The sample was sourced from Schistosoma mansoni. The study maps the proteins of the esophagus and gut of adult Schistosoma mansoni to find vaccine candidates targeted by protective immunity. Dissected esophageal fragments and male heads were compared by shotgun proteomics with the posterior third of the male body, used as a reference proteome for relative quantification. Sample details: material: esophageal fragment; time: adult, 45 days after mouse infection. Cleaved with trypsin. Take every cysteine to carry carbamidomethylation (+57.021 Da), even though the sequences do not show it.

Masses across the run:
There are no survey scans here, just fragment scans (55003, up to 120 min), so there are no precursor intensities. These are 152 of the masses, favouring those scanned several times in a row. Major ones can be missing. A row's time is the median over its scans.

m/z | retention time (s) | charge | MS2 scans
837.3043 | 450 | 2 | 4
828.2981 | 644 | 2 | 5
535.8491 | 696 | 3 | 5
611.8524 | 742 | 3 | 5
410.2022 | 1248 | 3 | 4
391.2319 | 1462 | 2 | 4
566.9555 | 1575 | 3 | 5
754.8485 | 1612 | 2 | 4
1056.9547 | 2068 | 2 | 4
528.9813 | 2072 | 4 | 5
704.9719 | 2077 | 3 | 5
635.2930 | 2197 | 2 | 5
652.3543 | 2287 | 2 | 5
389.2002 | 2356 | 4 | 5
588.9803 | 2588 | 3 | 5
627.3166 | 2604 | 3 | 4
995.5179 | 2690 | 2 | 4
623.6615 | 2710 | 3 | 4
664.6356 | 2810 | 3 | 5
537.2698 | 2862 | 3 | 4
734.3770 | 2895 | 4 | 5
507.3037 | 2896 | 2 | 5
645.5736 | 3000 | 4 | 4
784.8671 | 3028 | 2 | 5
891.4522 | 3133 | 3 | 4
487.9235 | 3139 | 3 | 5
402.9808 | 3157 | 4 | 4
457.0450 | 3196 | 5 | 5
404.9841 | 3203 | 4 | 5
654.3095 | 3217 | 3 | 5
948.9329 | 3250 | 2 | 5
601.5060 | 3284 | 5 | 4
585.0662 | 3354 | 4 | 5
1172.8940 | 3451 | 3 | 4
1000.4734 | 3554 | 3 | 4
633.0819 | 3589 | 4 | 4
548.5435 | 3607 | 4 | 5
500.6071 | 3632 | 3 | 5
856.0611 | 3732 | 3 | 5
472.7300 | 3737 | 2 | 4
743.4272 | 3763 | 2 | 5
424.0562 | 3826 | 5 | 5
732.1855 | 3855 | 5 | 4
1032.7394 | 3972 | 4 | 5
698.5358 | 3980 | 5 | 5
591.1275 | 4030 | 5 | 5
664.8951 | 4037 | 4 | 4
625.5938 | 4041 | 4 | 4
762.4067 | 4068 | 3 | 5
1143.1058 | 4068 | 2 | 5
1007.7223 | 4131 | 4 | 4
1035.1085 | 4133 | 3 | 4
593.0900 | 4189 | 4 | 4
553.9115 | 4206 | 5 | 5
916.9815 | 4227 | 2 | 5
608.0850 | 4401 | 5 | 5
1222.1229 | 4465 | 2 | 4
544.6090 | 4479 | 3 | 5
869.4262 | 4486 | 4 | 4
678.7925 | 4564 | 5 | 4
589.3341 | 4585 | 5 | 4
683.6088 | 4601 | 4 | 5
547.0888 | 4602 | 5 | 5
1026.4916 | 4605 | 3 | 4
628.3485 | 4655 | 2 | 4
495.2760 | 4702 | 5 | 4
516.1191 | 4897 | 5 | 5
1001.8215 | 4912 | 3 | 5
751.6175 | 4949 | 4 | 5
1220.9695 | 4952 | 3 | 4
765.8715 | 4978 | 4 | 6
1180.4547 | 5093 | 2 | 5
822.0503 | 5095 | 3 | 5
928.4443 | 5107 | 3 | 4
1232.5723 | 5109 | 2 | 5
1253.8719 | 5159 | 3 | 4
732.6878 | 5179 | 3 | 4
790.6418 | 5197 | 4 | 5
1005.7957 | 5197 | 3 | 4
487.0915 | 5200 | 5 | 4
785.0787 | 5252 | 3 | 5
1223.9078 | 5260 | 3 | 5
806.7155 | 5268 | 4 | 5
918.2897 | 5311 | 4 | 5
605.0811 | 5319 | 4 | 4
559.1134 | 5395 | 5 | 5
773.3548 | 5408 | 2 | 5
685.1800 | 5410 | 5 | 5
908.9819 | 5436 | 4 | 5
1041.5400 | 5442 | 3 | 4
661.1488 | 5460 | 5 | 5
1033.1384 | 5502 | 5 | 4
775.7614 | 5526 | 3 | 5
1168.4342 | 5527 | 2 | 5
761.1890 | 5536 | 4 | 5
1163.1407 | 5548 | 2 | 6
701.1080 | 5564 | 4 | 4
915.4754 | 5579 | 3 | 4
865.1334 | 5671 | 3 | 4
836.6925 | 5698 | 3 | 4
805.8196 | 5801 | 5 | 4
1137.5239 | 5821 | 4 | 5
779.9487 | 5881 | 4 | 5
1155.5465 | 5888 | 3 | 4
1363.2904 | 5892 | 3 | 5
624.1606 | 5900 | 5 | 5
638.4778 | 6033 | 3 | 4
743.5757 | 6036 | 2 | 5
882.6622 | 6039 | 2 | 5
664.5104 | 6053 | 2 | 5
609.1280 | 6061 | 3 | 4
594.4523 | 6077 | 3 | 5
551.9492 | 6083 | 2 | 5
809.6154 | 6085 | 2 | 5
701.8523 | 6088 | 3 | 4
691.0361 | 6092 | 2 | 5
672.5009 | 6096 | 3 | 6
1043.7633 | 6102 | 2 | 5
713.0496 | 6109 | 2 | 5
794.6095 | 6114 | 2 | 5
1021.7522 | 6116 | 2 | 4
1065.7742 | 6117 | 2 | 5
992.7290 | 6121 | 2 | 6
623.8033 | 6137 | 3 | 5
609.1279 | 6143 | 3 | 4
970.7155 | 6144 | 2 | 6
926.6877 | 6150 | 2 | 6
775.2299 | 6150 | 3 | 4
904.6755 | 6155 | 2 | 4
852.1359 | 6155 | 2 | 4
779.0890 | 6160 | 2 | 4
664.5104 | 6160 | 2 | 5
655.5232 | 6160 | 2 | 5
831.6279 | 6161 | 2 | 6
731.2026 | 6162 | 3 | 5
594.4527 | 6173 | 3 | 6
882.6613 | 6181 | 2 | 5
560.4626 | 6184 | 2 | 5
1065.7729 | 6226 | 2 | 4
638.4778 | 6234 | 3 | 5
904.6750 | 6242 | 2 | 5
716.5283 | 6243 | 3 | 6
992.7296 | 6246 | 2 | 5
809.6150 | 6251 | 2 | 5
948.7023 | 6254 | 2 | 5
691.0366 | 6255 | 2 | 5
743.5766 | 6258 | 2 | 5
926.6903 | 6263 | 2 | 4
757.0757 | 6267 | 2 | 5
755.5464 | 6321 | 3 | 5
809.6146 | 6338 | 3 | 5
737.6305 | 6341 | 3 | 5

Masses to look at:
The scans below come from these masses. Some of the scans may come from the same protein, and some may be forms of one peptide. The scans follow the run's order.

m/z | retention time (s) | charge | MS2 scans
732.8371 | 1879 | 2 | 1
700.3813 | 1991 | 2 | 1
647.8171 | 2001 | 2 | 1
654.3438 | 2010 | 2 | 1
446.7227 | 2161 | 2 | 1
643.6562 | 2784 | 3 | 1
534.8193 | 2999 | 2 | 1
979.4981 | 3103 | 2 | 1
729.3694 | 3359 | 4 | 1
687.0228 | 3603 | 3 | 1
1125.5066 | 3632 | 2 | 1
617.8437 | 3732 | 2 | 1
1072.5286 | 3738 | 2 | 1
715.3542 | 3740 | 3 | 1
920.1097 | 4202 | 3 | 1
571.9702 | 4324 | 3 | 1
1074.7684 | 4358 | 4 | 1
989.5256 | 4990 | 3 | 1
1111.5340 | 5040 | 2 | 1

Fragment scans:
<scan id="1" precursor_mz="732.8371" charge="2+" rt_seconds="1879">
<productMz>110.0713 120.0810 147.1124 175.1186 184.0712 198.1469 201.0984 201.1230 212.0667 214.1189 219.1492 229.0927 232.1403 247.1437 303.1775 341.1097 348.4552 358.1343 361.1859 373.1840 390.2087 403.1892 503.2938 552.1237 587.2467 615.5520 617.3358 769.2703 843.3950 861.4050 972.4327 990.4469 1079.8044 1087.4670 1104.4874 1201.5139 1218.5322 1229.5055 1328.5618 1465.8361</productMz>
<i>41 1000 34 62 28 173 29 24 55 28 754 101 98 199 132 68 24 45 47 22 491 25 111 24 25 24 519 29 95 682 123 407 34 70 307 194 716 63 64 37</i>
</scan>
Marked peaks: 175.12 -> y1; 232.14 -> y2; 303.18 -> y3; 390.21 -> y4; 503.29 -> y5; 617.34 -> y6; 861.41 -> y8; 990.45 -> y9; 1104.49 -> y10; 1218.53 -> y11; 247.14 -> b2; 361.19 -> b3; 373.18 -> y4-NH3; 843.40 -> y8-H2O; 972.43 -> y9-H2O; 1087.47 -> y10-NH3; 1201.51 -> y11-NH3; 587.25 -> b5-NH3; 219.15 -> a2; 201.10 -> int. NN-CO; 201.12 -> int. IS; 214.12 -> int. VN; 229.09 -> int. NN; 358.13 -> int. NNE; 120.08 -> imm. F
Possible identities:
- FVNNEEDNISAGR - 99%
From: Vigilin (A0A5K4FAU6)

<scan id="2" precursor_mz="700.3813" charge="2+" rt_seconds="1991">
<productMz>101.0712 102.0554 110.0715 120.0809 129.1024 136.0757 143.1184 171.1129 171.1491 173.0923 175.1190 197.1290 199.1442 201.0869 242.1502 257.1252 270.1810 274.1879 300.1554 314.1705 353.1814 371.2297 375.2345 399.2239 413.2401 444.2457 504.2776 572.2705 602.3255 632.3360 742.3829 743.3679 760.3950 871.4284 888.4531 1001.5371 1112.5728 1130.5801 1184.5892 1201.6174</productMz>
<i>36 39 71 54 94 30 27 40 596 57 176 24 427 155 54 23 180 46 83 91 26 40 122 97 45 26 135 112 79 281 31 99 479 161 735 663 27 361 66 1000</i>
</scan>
Marked peaks: 175.12 -> y1; 274.19 -> y2; 375.23 -> y3; 504.28 -> y4; 632.34 -> y5; 760.40 -> y6; 888.45 -> y7; 1001.54 -> y8; 1130.58 -> y9; 1201.62 -> y10; 199.14 -> b2; 270.18 -> b3; 399.22 -> b4; 742.38 -> y6-H2O; 743.37 -> y6-NH3; 871.43 -> y7-NH3; 1112.57 -> y9-H2O; 1184.59 -> y10-NH3; 171.15 -> a2; 371.23 -> a4; 143.12 -> int. VA-CO; 171.11 -> int. VA; 173.09 -> int. AE-CO; 201.09 -> int. AE; 242.15 -> int. LQ; 257.13 -> int. QQ; 300.16 -> int. VAE; 314.17 -> int. AEL; 413.24 -> int. VAEL; 101.07 -> imm. Q; 102.06 -> imm. E
Possible identities:
- VVAELQQQETVR - 99%
From: Vigilin (A0A5K4FAU6)

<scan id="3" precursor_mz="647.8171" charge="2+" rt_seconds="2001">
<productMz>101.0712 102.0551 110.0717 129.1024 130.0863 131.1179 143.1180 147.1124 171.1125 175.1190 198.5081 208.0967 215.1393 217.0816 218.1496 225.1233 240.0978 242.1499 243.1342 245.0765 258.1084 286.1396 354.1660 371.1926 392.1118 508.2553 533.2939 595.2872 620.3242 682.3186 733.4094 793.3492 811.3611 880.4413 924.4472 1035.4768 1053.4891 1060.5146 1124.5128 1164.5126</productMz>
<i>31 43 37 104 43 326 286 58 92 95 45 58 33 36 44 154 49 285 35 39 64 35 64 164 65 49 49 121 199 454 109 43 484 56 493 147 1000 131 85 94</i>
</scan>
Marked peaks: 175.12 -> y1; 508.26 -> y4; 595.29 -> y5; 682.32 -> y6; 811.36 -> y7; 924.45 -> y8; 1053.49 -> y9; 242.15 -> b2; 371.19 -> b3; 793.35 -> y7-H2O; 1035.48 -> y9-H2O; 1164.51 -> y10-NH3; 225.12 -> b2-NH3; 354.17 -> b3-NH3; 215.14 -> int. EL-CO; 217.08 -> int. ES; 240.10 -> int. QE-H2O; 243.13 -> int. EL; 258.11 -> int. QE; 101.07 -> imm. Q; 102.06 -> imm. E
Possible identities:
- LQELESSTMTR - 99%
From: Vigilin (A0A5K4FAU6)

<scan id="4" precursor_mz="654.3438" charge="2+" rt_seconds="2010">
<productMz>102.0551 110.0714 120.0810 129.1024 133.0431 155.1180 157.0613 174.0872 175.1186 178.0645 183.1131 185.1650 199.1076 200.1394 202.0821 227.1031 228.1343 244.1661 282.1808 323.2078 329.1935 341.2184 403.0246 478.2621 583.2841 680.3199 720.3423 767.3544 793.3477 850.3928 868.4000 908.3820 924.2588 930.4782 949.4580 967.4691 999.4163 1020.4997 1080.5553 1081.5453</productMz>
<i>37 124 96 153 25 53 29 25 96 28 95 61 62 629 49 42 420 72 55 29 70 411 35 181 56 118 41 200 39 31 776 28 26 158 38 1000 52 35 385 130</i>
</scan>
Marked peaks: 175.12 -> y1; 478.26 -> y4; 680.32 -> y6; 767.35 -> y7; 868.40 -> y8; 967.47 -> y9; 1080.56 -> y10; 228.13 -> b2; 341.22 -> b3; 850.39 -> y8-H2O; 949.46 -> y9-H2O; 323.21 -> b3-H2O; 200.14 -> a2
Possible identities:
- NLIVTSSDTTTR - 99%
From: Vigilin (A0A5K4FAU6)

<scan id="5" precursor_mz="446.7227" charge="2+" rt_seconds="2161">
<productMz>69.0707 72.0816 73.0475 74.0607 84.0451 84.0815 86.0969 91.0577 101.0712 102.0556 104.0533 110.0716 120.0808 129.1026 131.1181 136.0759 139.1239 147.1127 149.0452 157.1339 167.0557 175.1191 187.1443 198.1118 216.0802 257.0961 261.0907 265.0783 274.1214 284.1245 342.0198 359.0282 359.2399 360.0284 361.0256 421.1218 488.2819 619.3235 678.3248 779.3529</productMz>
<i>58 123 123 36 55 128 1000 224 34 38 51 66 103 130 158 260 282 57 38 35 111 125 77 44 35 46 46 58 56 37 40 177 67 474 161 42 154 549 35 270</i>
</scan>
Marked peaks: 175.12 -> y1; 359.24 -> y3; 488.28 -> y4; 619.32 -> y5; 779.35 -> y6; 274.12 -> b2; 261.09 -> int. ME; 421.12 -> int. CME; 84.05 -> imm. E-H2O; 86.10 -> imm. L/I; 102.06 -> imm. E; 104.05 -> imm. M
Possible identities:
- ICMEIAR - 99%
From: Vigilin (A0A5K4FAU6)

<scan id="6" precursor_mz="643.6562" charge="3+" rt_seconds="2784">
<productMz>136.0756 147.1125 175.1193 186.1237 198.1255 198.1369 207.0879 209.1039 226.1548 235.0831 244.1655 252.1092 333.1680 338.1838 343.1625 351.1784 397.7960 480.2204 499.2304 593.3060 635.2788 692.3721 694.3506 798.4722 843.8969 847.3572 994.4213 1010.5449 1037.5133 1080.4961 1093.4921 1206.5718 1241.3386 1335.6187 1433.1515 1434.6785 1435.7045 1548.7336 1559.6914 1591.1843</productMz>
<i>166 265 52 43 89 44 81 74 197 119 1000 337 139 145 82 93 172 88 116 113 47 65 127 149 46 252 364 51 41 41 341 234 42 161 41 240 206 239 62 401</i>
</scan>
Marked peaks: 147.11 -> y1; 244.17 -> y2; 252.11 -> b2; 351.18 -> b3; 480.22 -> b4; 593.31 -> b5; 692.37 -> b6; 226.15 -> y2-H2O; 235.08 -> b2-NH3; 333.17 -> b3-H2O; 343.16 -> int. NVE
Possible identities:
- HNVELVFPDRFESDPK - 90%
From: Vigilin (A0A5K4FAU6)

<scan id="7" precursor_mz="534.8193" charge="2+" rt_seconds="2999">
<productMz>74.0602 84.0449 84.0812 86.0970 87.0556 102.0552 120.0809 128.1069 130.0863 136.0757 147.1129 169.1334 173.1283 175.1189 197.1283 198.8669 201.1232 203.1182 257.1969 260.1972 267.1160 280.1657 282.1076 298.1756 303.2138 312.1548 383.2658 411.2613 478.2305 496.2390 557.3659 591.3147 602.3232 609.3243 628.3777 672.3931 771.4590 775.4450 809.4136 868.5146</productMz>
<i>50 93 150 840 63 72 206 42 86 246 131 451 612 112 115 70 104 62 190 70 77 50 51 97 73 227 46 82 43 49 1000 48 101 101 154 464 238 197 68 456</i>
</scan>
Marked peaks: 147.11 -> y1; 260.20 -> y2; 557.37 -> y5; 672.39 -> y6; 771.46 -> y7; 868.51 -> y8; 201.12 -> b2; 298.18 -> b3; 609.32 -> b6; 130.09 -> y1-NH3; 280.17 -> b3-H2O; 591.31 -> b6-H2O; 173.13 -> a2; 169.13 -> int. PV-CO; 197.13 -> int. PV; 312.15 -> int. PVD; 411.26 -> int. PSIL; 496.24 -> int. PVDPS; 84.08 -> imm. K-NH3; 86.10 -> imm. L/I
Possible identities:
- SIPVDPSILK - 99%
From: Vigilin (A0A5K4FAU6)

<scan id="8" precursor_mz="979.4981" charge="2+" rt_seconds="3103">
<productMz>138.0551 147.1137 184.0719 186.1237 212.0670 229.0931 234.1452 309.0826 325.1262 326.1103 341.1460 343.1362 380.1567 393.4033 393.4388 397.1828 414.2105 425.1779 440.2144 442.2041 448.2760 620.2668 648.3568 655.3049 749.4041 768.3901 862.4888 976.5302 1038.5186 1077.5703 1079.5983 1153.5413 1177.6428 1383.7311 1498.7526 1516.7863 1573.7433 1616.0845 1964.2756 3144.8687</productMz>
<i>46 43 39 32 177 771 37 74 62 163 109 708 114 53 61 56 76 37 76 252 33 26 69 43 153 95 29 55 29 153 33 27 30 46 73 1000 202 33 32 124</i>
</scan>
Marked peaks: 147.11 -> y1; 234.15 -> y2; 448.28 -> y4; 648.36 -> y6; 749.40 -> y7; 862.49 -> y8; 976.53 -> y9; 1077.57 -> y10; 1516.79 -> y14; 229.09 -> b2; 343.14 -> b3; 442.20 -> b4; 212.07 -> b2-NH3; 325.13 -> b3-H2O; 326.11 -> b3-NH3; 425.18 -> b4-NH3; 414.21 -> a4; 341.15 -> int. PDQ; 440.21 -> int. VPDQ; 655.30 -> int. PDQVTN
Possible identities:
- NNNVPDQVTNITAETLSK - 99%
From: Vigilin (A0A5K4FAU6)

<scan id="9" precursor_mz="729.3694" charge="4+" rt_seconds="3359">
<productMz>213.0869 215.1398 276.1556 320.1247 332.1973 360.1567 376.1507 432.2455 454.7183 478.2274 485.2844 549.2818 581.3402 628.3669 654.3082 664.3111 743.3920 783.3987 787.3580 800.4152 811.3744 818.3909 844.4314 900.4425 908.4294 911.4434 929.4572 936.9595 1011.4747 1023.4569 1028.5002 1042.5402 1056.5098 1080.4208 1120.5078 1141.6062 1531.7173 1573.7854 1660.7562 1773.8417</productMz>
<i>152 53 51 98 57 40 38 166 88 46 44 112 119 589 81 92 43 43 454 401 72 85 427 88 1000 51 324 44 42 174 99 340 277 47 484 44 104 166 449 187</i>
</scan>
Marked peaks: 276.16 -> y2; 432.25 -> y4; 628.37 -> y6; 743.39 -> y7; 800.42 -> y8; 929.46 -> y9; 1042.54 -> y10; 1141.61 -> y11; 581.34 -> b5; 783.40 -> b7; 1531.72 -> b14; 1660.76 -> b15; 1773.84 -> b16; 936.96 -> b17++; 911.44 -> y9-H2O; 213.09 -> int. PD
Possible identities:
- VRLPDSDRGDAFSDEIVIEGDPVGVEK - 90%
From: Vigilin (A0A5K4FAU6)

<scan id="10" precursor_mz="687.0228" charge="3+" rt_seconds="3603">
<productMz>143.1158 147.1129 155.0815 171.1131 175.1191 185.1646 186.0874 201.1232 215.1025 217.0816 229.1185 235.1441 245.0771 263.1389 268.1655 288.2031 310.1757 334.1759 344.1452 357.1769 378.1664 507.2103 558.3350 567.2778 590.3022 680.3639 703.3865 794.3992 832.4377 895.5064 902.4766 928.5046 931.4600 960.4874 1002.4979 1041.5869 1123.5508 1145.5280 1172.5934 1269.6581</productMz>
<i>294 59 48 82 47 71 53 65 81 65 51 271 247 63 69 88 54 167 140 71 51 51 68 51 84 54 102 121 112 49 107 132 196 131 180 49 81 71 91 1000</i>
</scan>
Marked peaks: 147.11 -> y1; 310.18 -> y2; 567.28 -> y4; 680.36 -> y5; 794.40 -> y6; 931.46 -> y7; 1002.50 -> y8; 1172.59 -> y10; 1269.66 -> y11; 171.11 -> b2; 334.18 -> b3; 143.12 -> a2; 155.08 -> int. PG; 215.10 -> int. VD; 217.08 -> int. DE-CO; 235.14 -> int. YV-CO; 245.08 -> int. DE; 263.14 -> int. YV; 268.17 -> int. IPG; 344.15 -> int. VDE; 357.18 -> int. NIE; 378.17 -> int. YVD; 507.21 -> int. YVDE; 590.30 -> int. PGLAHN
Possible identities:
- GIYVDEIPGLAHNIEQYK - 99%
From: Synaptotagmin, putative (A0A3Q0KHB1)

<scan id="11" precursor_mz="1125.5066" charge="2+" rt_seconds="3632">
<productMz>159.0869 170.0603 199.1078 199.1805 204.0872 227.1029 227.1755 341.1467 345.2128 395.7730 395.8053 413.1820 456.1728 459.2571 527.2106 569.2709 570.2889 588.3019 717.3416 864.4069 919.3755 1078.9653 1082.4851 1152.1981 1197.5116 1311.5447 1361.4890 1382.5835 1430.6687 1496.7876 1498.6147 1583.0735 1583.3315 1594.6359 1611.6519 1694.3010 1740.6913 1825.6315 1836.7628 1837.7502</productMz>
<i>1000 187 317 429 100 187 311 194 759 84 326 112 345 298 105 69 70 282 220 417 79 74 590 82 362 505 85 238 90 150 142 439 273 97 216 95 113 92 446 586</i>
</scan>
Marked peaks: 345.21 -> y3; 459.26 -> y4; 588.30 -> y5; 717.34 -> y6; 864.41 -> y7; 1082.49 -> y9; 1197.51 -> y10; 1311.54 -> y11; 1382.58 -> y12; 1611.65 -> y14; 1740.69 -> y15; 1837.75 -> y16; 919.38 -> y16++; 227.18 -> b2; 570.29 -> y5-H2O; 1594.64 -> y14-NH3; 199.18 -> a2; 199.11 -> int. PT; 227.10 -> int. PE; 341.15 -> int. PEN; 413.18 -> int. WPE; 456.17 -> int. PEND; 527.21 -> int. PENDA
Possible identities:
- IIWPENDANDSMFEENPTK - 99%
From: Vigilin (A0A5K4FAU6)

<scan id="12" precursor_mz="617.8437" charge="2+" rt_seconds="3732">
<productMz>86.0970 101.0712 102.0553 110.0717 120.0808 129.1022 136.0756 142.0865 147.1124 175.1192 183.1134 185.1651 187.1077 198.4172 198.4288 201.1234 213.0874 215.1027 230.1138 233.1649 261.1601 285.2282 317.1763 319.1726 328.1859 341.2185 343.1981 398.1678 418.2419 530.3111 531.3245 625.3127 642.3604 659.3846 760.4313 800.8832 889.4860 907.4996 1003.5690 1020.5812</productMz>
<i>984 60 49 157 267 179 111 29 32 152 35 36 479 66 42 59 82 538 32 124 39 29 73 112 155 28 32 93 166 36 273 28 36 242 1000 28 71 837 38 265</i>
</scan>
Marked peaks: 175.12 -> y1; 319.17 -> y3; 418.24 -> y4; 531.32 -> y5; 659.38 -> y6; 760.43 -> y7; 907.50 -> y8; 1020.58 -> y9; 215.10 -> b2; 328.19 -> b3; 642.36 -> y6-NH3; 889.49 -> y8-H2O; 187.11 -> a2; 230.11 -> int. TQ; 233.16 -> int. LF-CO; 261.16 -> int. LF; 341.22 -> int. QIV; 343.20 -> int. TQI; 86.10 -> imm. L/I; 101.07 -> imm. Q; 120.08 -> imm. F
Possible identities:
- DVLFTQIVSGR - 99%
From: MAGUK homolog (A0A3Q0KLW0)

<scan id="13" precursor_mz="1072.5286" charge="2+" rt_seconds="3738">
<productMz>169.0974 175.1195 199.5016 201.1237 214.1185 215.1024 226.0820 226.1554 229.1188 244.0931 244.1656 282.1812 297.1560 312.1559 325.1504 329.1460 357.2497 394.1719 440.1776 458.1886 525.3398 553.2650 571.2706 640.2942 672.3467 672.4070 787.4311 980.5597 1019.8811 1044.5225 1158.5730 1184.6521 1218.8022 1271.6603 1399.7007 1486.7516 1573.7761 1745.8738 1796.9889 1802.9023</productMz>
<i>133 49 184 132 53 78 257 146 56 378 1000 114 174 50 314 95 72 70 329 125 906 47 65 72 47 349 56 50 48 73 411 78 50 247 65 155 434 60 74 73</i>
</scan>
Marked peaks: 244.17 -> y2; 357.25 -> y3; 525.34 -> y5; 672.41 -> y6; 787.43 -> y7; 1044.52 -> y9; 1158.57 -> y10; 1271.66 -> y11; 1399.70 -> y12; 1486.75 -> y13; 1573.78 -> y14; 244.09 -> b2; 458.19 -> b4; 571.27 -> b5; 226.16 -> y2-H2O; 226.08 -> b2-H2O; 325.15 -> b3-H2O; 440.18 -> b4-H2O; 553.27 -> b5-H2O; 640.29 -> b6-H2O; 169.10 -> int. PA; 201.12 -> int. LS; 214.12 -> int. NV; 215.10 -> int. VD; 229.12 -> int. DL; 282.18 -> int. PAL; 329.15 -> int. NVD
Possible identities:
- ENVDLSSQLNEQDFPALPK - 99%
From: Vigilin (A0A5K4FAU6)

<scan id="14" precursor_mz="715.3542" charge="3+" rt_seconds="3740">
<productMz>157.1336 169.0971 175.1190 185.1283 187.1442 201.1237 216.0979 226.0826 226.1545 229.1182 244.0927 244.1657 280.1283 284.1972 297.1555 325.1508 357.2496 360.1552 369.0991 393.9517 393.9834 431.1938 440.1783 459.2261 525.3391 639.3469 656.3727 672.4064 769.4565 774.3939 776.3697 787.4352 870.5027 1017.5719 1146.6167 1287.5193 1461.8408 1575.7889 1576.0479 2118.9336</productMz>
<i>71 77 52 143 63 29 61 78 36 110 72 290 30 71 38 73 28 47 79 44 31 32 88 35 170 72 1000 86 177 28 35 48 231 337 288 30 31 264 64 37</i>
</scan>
The same neutral mass as scan 13, in a different charge state and at about the same time. The peaks in common include scan 13's b2, y2, y3, y5, y6 and y7.
Marked peaks: 244.17 -> y2; 357.25 -> y3; 525.34 -> y5; 672.41 -> y6; 787.44 -> y7; 244.09 -> b2; 226.15 -> y2-H2O; 226.08 -> b2-H2O; 325.15 -> b3-H2O; 440.18 -> b4-H2O; 216.10 -> a2; 360.16 -> int. DFP; 431.19 -> int. DFPA
Possible identities:
- ENVDLSSQLNEQDFPALPK - 90%
From: Vigilin (A0A5K4FAU6)
Probably mixed in: ALVEFTLPPSSLR, charge 2, m/z 715.41; its peaks: 175.12 -> y1; 185.13 -> b2; 284.20 -> b3; 656.37 -> y6; 769.46 -> y7; 870.50 -> y8; 1017.57 -> y9; 1146.62 -> y10

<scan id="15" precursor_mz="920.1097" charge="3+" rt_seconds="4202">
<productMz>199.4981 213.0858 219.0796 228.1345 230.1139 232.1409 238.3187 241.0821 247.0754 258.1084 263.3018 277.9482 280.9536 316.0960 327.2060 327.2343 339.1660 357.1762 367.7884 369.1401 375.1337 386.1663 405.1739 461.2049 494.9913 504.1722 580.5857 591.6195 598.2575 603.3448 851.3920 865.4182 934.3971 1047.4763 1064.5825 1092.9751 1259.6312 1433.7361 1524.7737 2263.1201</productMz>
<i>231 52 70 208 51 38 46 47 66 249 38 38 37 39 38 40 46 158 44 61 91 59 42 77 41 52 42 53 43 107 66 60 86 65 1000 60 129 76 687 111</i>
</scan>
Marked peaks: 603.34 -> y5; 1064.58 -> y9; 1524.77 -> y13; 247.08 -> b2; 375.13 -> b3; 504.17 -> b4; 219.08 -> a2; 213.09 -> int. DP; 228.13 -> int. QV; 230.11 -> int. QE-CO; 258.11 -> int. QE; 339.17 -> int. EQV-H2O; 357.18 -> int. EQV; 386.17 -> int. QEQ; 405.17 -> int. QEF; 461.20 -> int. PFTD
Possible identities:
- DMQEQVVQEFPFTDPNHISVLER - 90%
From: Vigilin (A0A5K4FAU6)

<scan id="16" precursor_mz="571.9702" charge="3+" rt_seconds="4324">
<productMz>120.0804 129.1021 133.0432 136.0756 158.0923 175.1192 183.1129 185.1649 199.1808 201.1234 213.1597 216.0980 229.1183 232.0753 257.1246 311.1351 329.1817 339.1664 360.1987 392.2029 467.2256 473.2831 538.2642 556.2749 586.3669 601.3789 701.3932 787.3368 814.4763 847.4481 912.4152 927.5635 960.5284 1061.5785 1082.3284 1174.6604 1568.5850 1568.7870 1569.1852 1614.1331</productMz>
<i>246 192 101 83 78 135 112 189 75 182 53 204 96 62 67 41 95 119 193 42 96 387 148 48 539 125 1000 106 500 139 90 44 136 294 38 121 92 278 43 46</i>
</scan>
Marked peaks: 175.12 -> y1; 360.20 -> y3; 473.28 -> y4; 586.37 -> y5; 701.39 -> y6; 814.48 -> y7; 927.56 -> y8; 229.12 -> b2; 556.27 -> b5; 787.34 -> b7; 158.09 -> y1-NH3; 339.17 -> b3-H2O; 467.23 -> b4-H2O; 538.26 -> b5-H2O; 201.12 -> a2; 329.18 -> a3; 232.08 -> int. AC; 257.12 -> int. QQ; 133.04 -> imm. C(cam)
Possible identities:
- EVQQACALLDLLNAR - 99%
From: Vigilin (A0A5K4FAU6)
Probably mixed in: IVSQLLTLMDGLKQR, charge 3, m/z 572.34; its peaks: 213.16 -> b2; 601.38 -> y5; 847.45 -> y7; 960.53 -> y8; 1061.58 -> y9; 1174.66 -> y10

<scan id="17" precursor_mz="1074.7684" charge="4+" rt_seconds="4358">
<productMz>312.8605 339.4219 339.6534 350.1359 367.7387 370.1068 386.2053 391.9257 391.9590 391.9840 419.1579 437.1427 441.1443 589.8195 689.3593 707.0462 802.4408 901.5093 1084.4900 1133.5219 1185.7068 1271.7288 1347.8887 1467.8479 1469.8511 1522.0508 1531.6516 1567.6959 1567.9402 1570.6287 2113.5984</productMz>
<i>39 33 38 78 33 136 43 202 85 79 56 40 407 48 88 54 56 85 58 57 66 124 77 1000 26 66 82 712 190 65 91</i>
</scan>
Marked peaks: 689.36 -> y6; 802.44 -> y7; 901.51 -> y8; 1271.73 -> y12; 1467.85 -> y14; 350.14 -> b3; 386.21 -> int. TGVQ
Possible identities:
- SFDNSDFDNLSTFDERPVNQSEFHPVSGILVITGVQER - 60%
From: Vigilin (A0A5K4FAU6), if the peptide is right

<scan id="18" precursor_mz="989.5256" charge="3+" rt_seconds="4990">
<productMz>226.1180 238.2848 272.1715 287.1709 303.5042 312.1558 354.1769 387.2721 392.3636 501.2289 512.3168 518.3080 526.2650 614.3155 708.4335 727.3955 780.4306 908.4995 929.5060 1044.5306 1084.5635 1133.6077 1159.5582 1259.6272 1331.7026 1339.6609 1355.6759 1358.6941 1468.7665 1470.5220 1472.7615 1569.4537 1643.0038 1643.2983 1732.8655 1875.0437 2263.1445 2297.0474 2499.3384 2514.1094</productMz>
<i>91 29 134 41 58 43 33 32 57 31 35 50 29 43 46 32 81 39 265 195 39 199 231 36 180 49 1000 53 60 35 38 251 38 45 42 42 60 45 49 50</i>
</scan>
Marked peaks: 387.27 -> y3; 929.51 -> y8; 1044.53 -> y9; 1159.56 -> y10; 1355.68 -> y12; 1468.77 -> y13; 501.23 -> b6; 614.32 -> b7; 727.40 -> b8; 1084.56 -> b12; 780.43 -> b9-H2O; 312.16 -> int. PVD
Possible identities:
- GSGIADILAQTGVSVELPVDDGNEEIVLR - 90%
From: Vigilin (A0A5K4FAU6)

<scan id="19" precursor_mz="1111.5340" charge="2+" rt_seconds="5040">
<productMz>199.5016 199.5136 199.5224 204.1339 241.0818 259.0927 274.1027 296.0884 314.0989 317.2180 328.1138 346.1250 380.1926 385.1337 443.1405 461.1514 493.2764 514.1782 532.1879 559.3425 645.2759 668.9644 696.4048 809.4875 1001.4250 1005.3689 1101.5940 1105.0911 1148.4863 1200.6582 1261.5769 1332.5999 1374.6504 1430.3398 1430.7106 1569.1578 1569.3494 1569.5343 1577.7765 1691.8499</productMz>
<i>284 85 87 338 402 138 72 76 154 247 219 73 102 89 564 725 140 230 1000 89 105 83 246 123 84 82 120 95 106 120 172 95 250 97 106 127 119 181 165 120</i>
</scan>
Marked peaks: 204.13 -> y2; 317.22 -> y3; 559.34 -> y5; 696.40 -> y6; 809.49 -> y7; 1101.59 -> y9; 1200.66 -> y10; 1430.71 -> y12; 1577.78 -> y13; 259.09 -> b2; 346.13 -> b3; 461.15 -> b4; 532.19 -> b5; 645.28 -> b6; 241.08 -> b2-H2O; 328.11 -> b3-H2O; 443.14 -> b4-H2O; 514.18 -> b5-H2O; 274.10 -> int. SDA; 380.19 -> int. ELH; 493.28 -> int. LHEI
Possible identities:
- [Acetyl]-SESDALFDDVYELHEIIGK - 99%
From: MAGUK homolog (A0A3Q0KLW0)

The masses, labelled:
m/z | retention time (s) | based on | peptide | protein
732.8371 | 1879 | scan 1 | FVNNEEDNISAGR | Vigilin (A0A5K4FAU6)
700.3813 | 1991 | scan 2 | VVAELQQQETVR | Vigilin (A0A5K4FAU6)
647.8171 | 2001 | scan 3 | LQELESSTMTR | Vigilin (A0A5K4FAU6)
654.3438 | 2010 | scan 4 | NLIVTSSDTTTR | Vigilin (A0A5K4FAU6)
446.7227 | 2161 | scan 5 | ICMEIAR | Vigilin (A0A5K4FAU6)
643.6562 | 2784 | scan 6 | HNVELVFPDRFESDPK | Vigilin (A0A5K4FAU6)
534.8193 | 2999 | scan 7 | SIPVDPSILK | Vigilin (A0A5K4FAU6)
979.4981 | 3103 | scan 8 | NNNVPDQVTNITAETLSK | Vigilin (A0A5K4FAU6)
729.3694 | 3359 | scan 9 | VRLPDSDRGDAFSDEIVIEGDPVGVEK | Vigilin (A0A5K4FAU6)
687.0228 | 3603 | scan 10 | GIYVDEIPGLAHNIEQYK | Synaptotagmin, putative (A0A3Q0KHB1)
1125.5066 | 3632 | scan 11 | IIWPENDANDSMFEENPTK | Vigilin (A0A5K4FAU6)
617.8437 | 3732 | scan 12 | DVLFTQIVSGR | MAGUK homolog (A0A3Q0KLW0)
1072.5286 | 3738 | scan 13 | ENVDLSSQLNEQDFPALPK | Vigilin (A0A5K4FAU6)
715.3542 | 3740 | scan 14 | ENVDLSSQLNEQDFPALPK | Vigilin (A0A5K4FAU6)
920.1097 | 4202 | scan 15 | DMQEQVVQEFPFTDPNHISVLER | Vigilin (A0A5K4FAU6)
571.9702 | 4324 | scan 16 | EVQQACALLDLLNAR | Vigilin (A0A5K4FAU6)
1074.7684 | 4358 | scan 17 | SFDNSDFDNLSTFDERPVNQSEFHPVSGILVITGVQER (uncertain) | Vigilin (A0A5K4FAU6), if the peptide is right
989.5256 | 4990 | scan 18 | GSGIADILAQTGVSVELPVDDGNEEIVLR | Vigilin (A0A5K4FAU6)
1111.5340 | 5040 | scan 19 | [Acetyl]-SESDALFDDVYELHEIIGK | MAGUK homolog (A0A3Q0KLW0)

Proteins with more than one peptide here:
- Scans 1, 2, 3, 4, 5, 6, 7, 8, 9, 11, 13, 14, 15, 16 and 18: 14 peptides of Vigilin (A0A5K4FAU6). These scans cover residues 3-21, 55-67, 75-81, 115-126, 145-155, 288-316, 440-466, 518-536, 703-717, 752-767, 802-811, 878-900, 986-997 and 1016-1033 of its 1331 residues. Scan 17 may belong here too.
- Scans 12 and 19: 2 peptides of MAGUK homolog (A0A3Q0KLW0). These scans cover residues 2-20 and 244-254 of its 766 residues.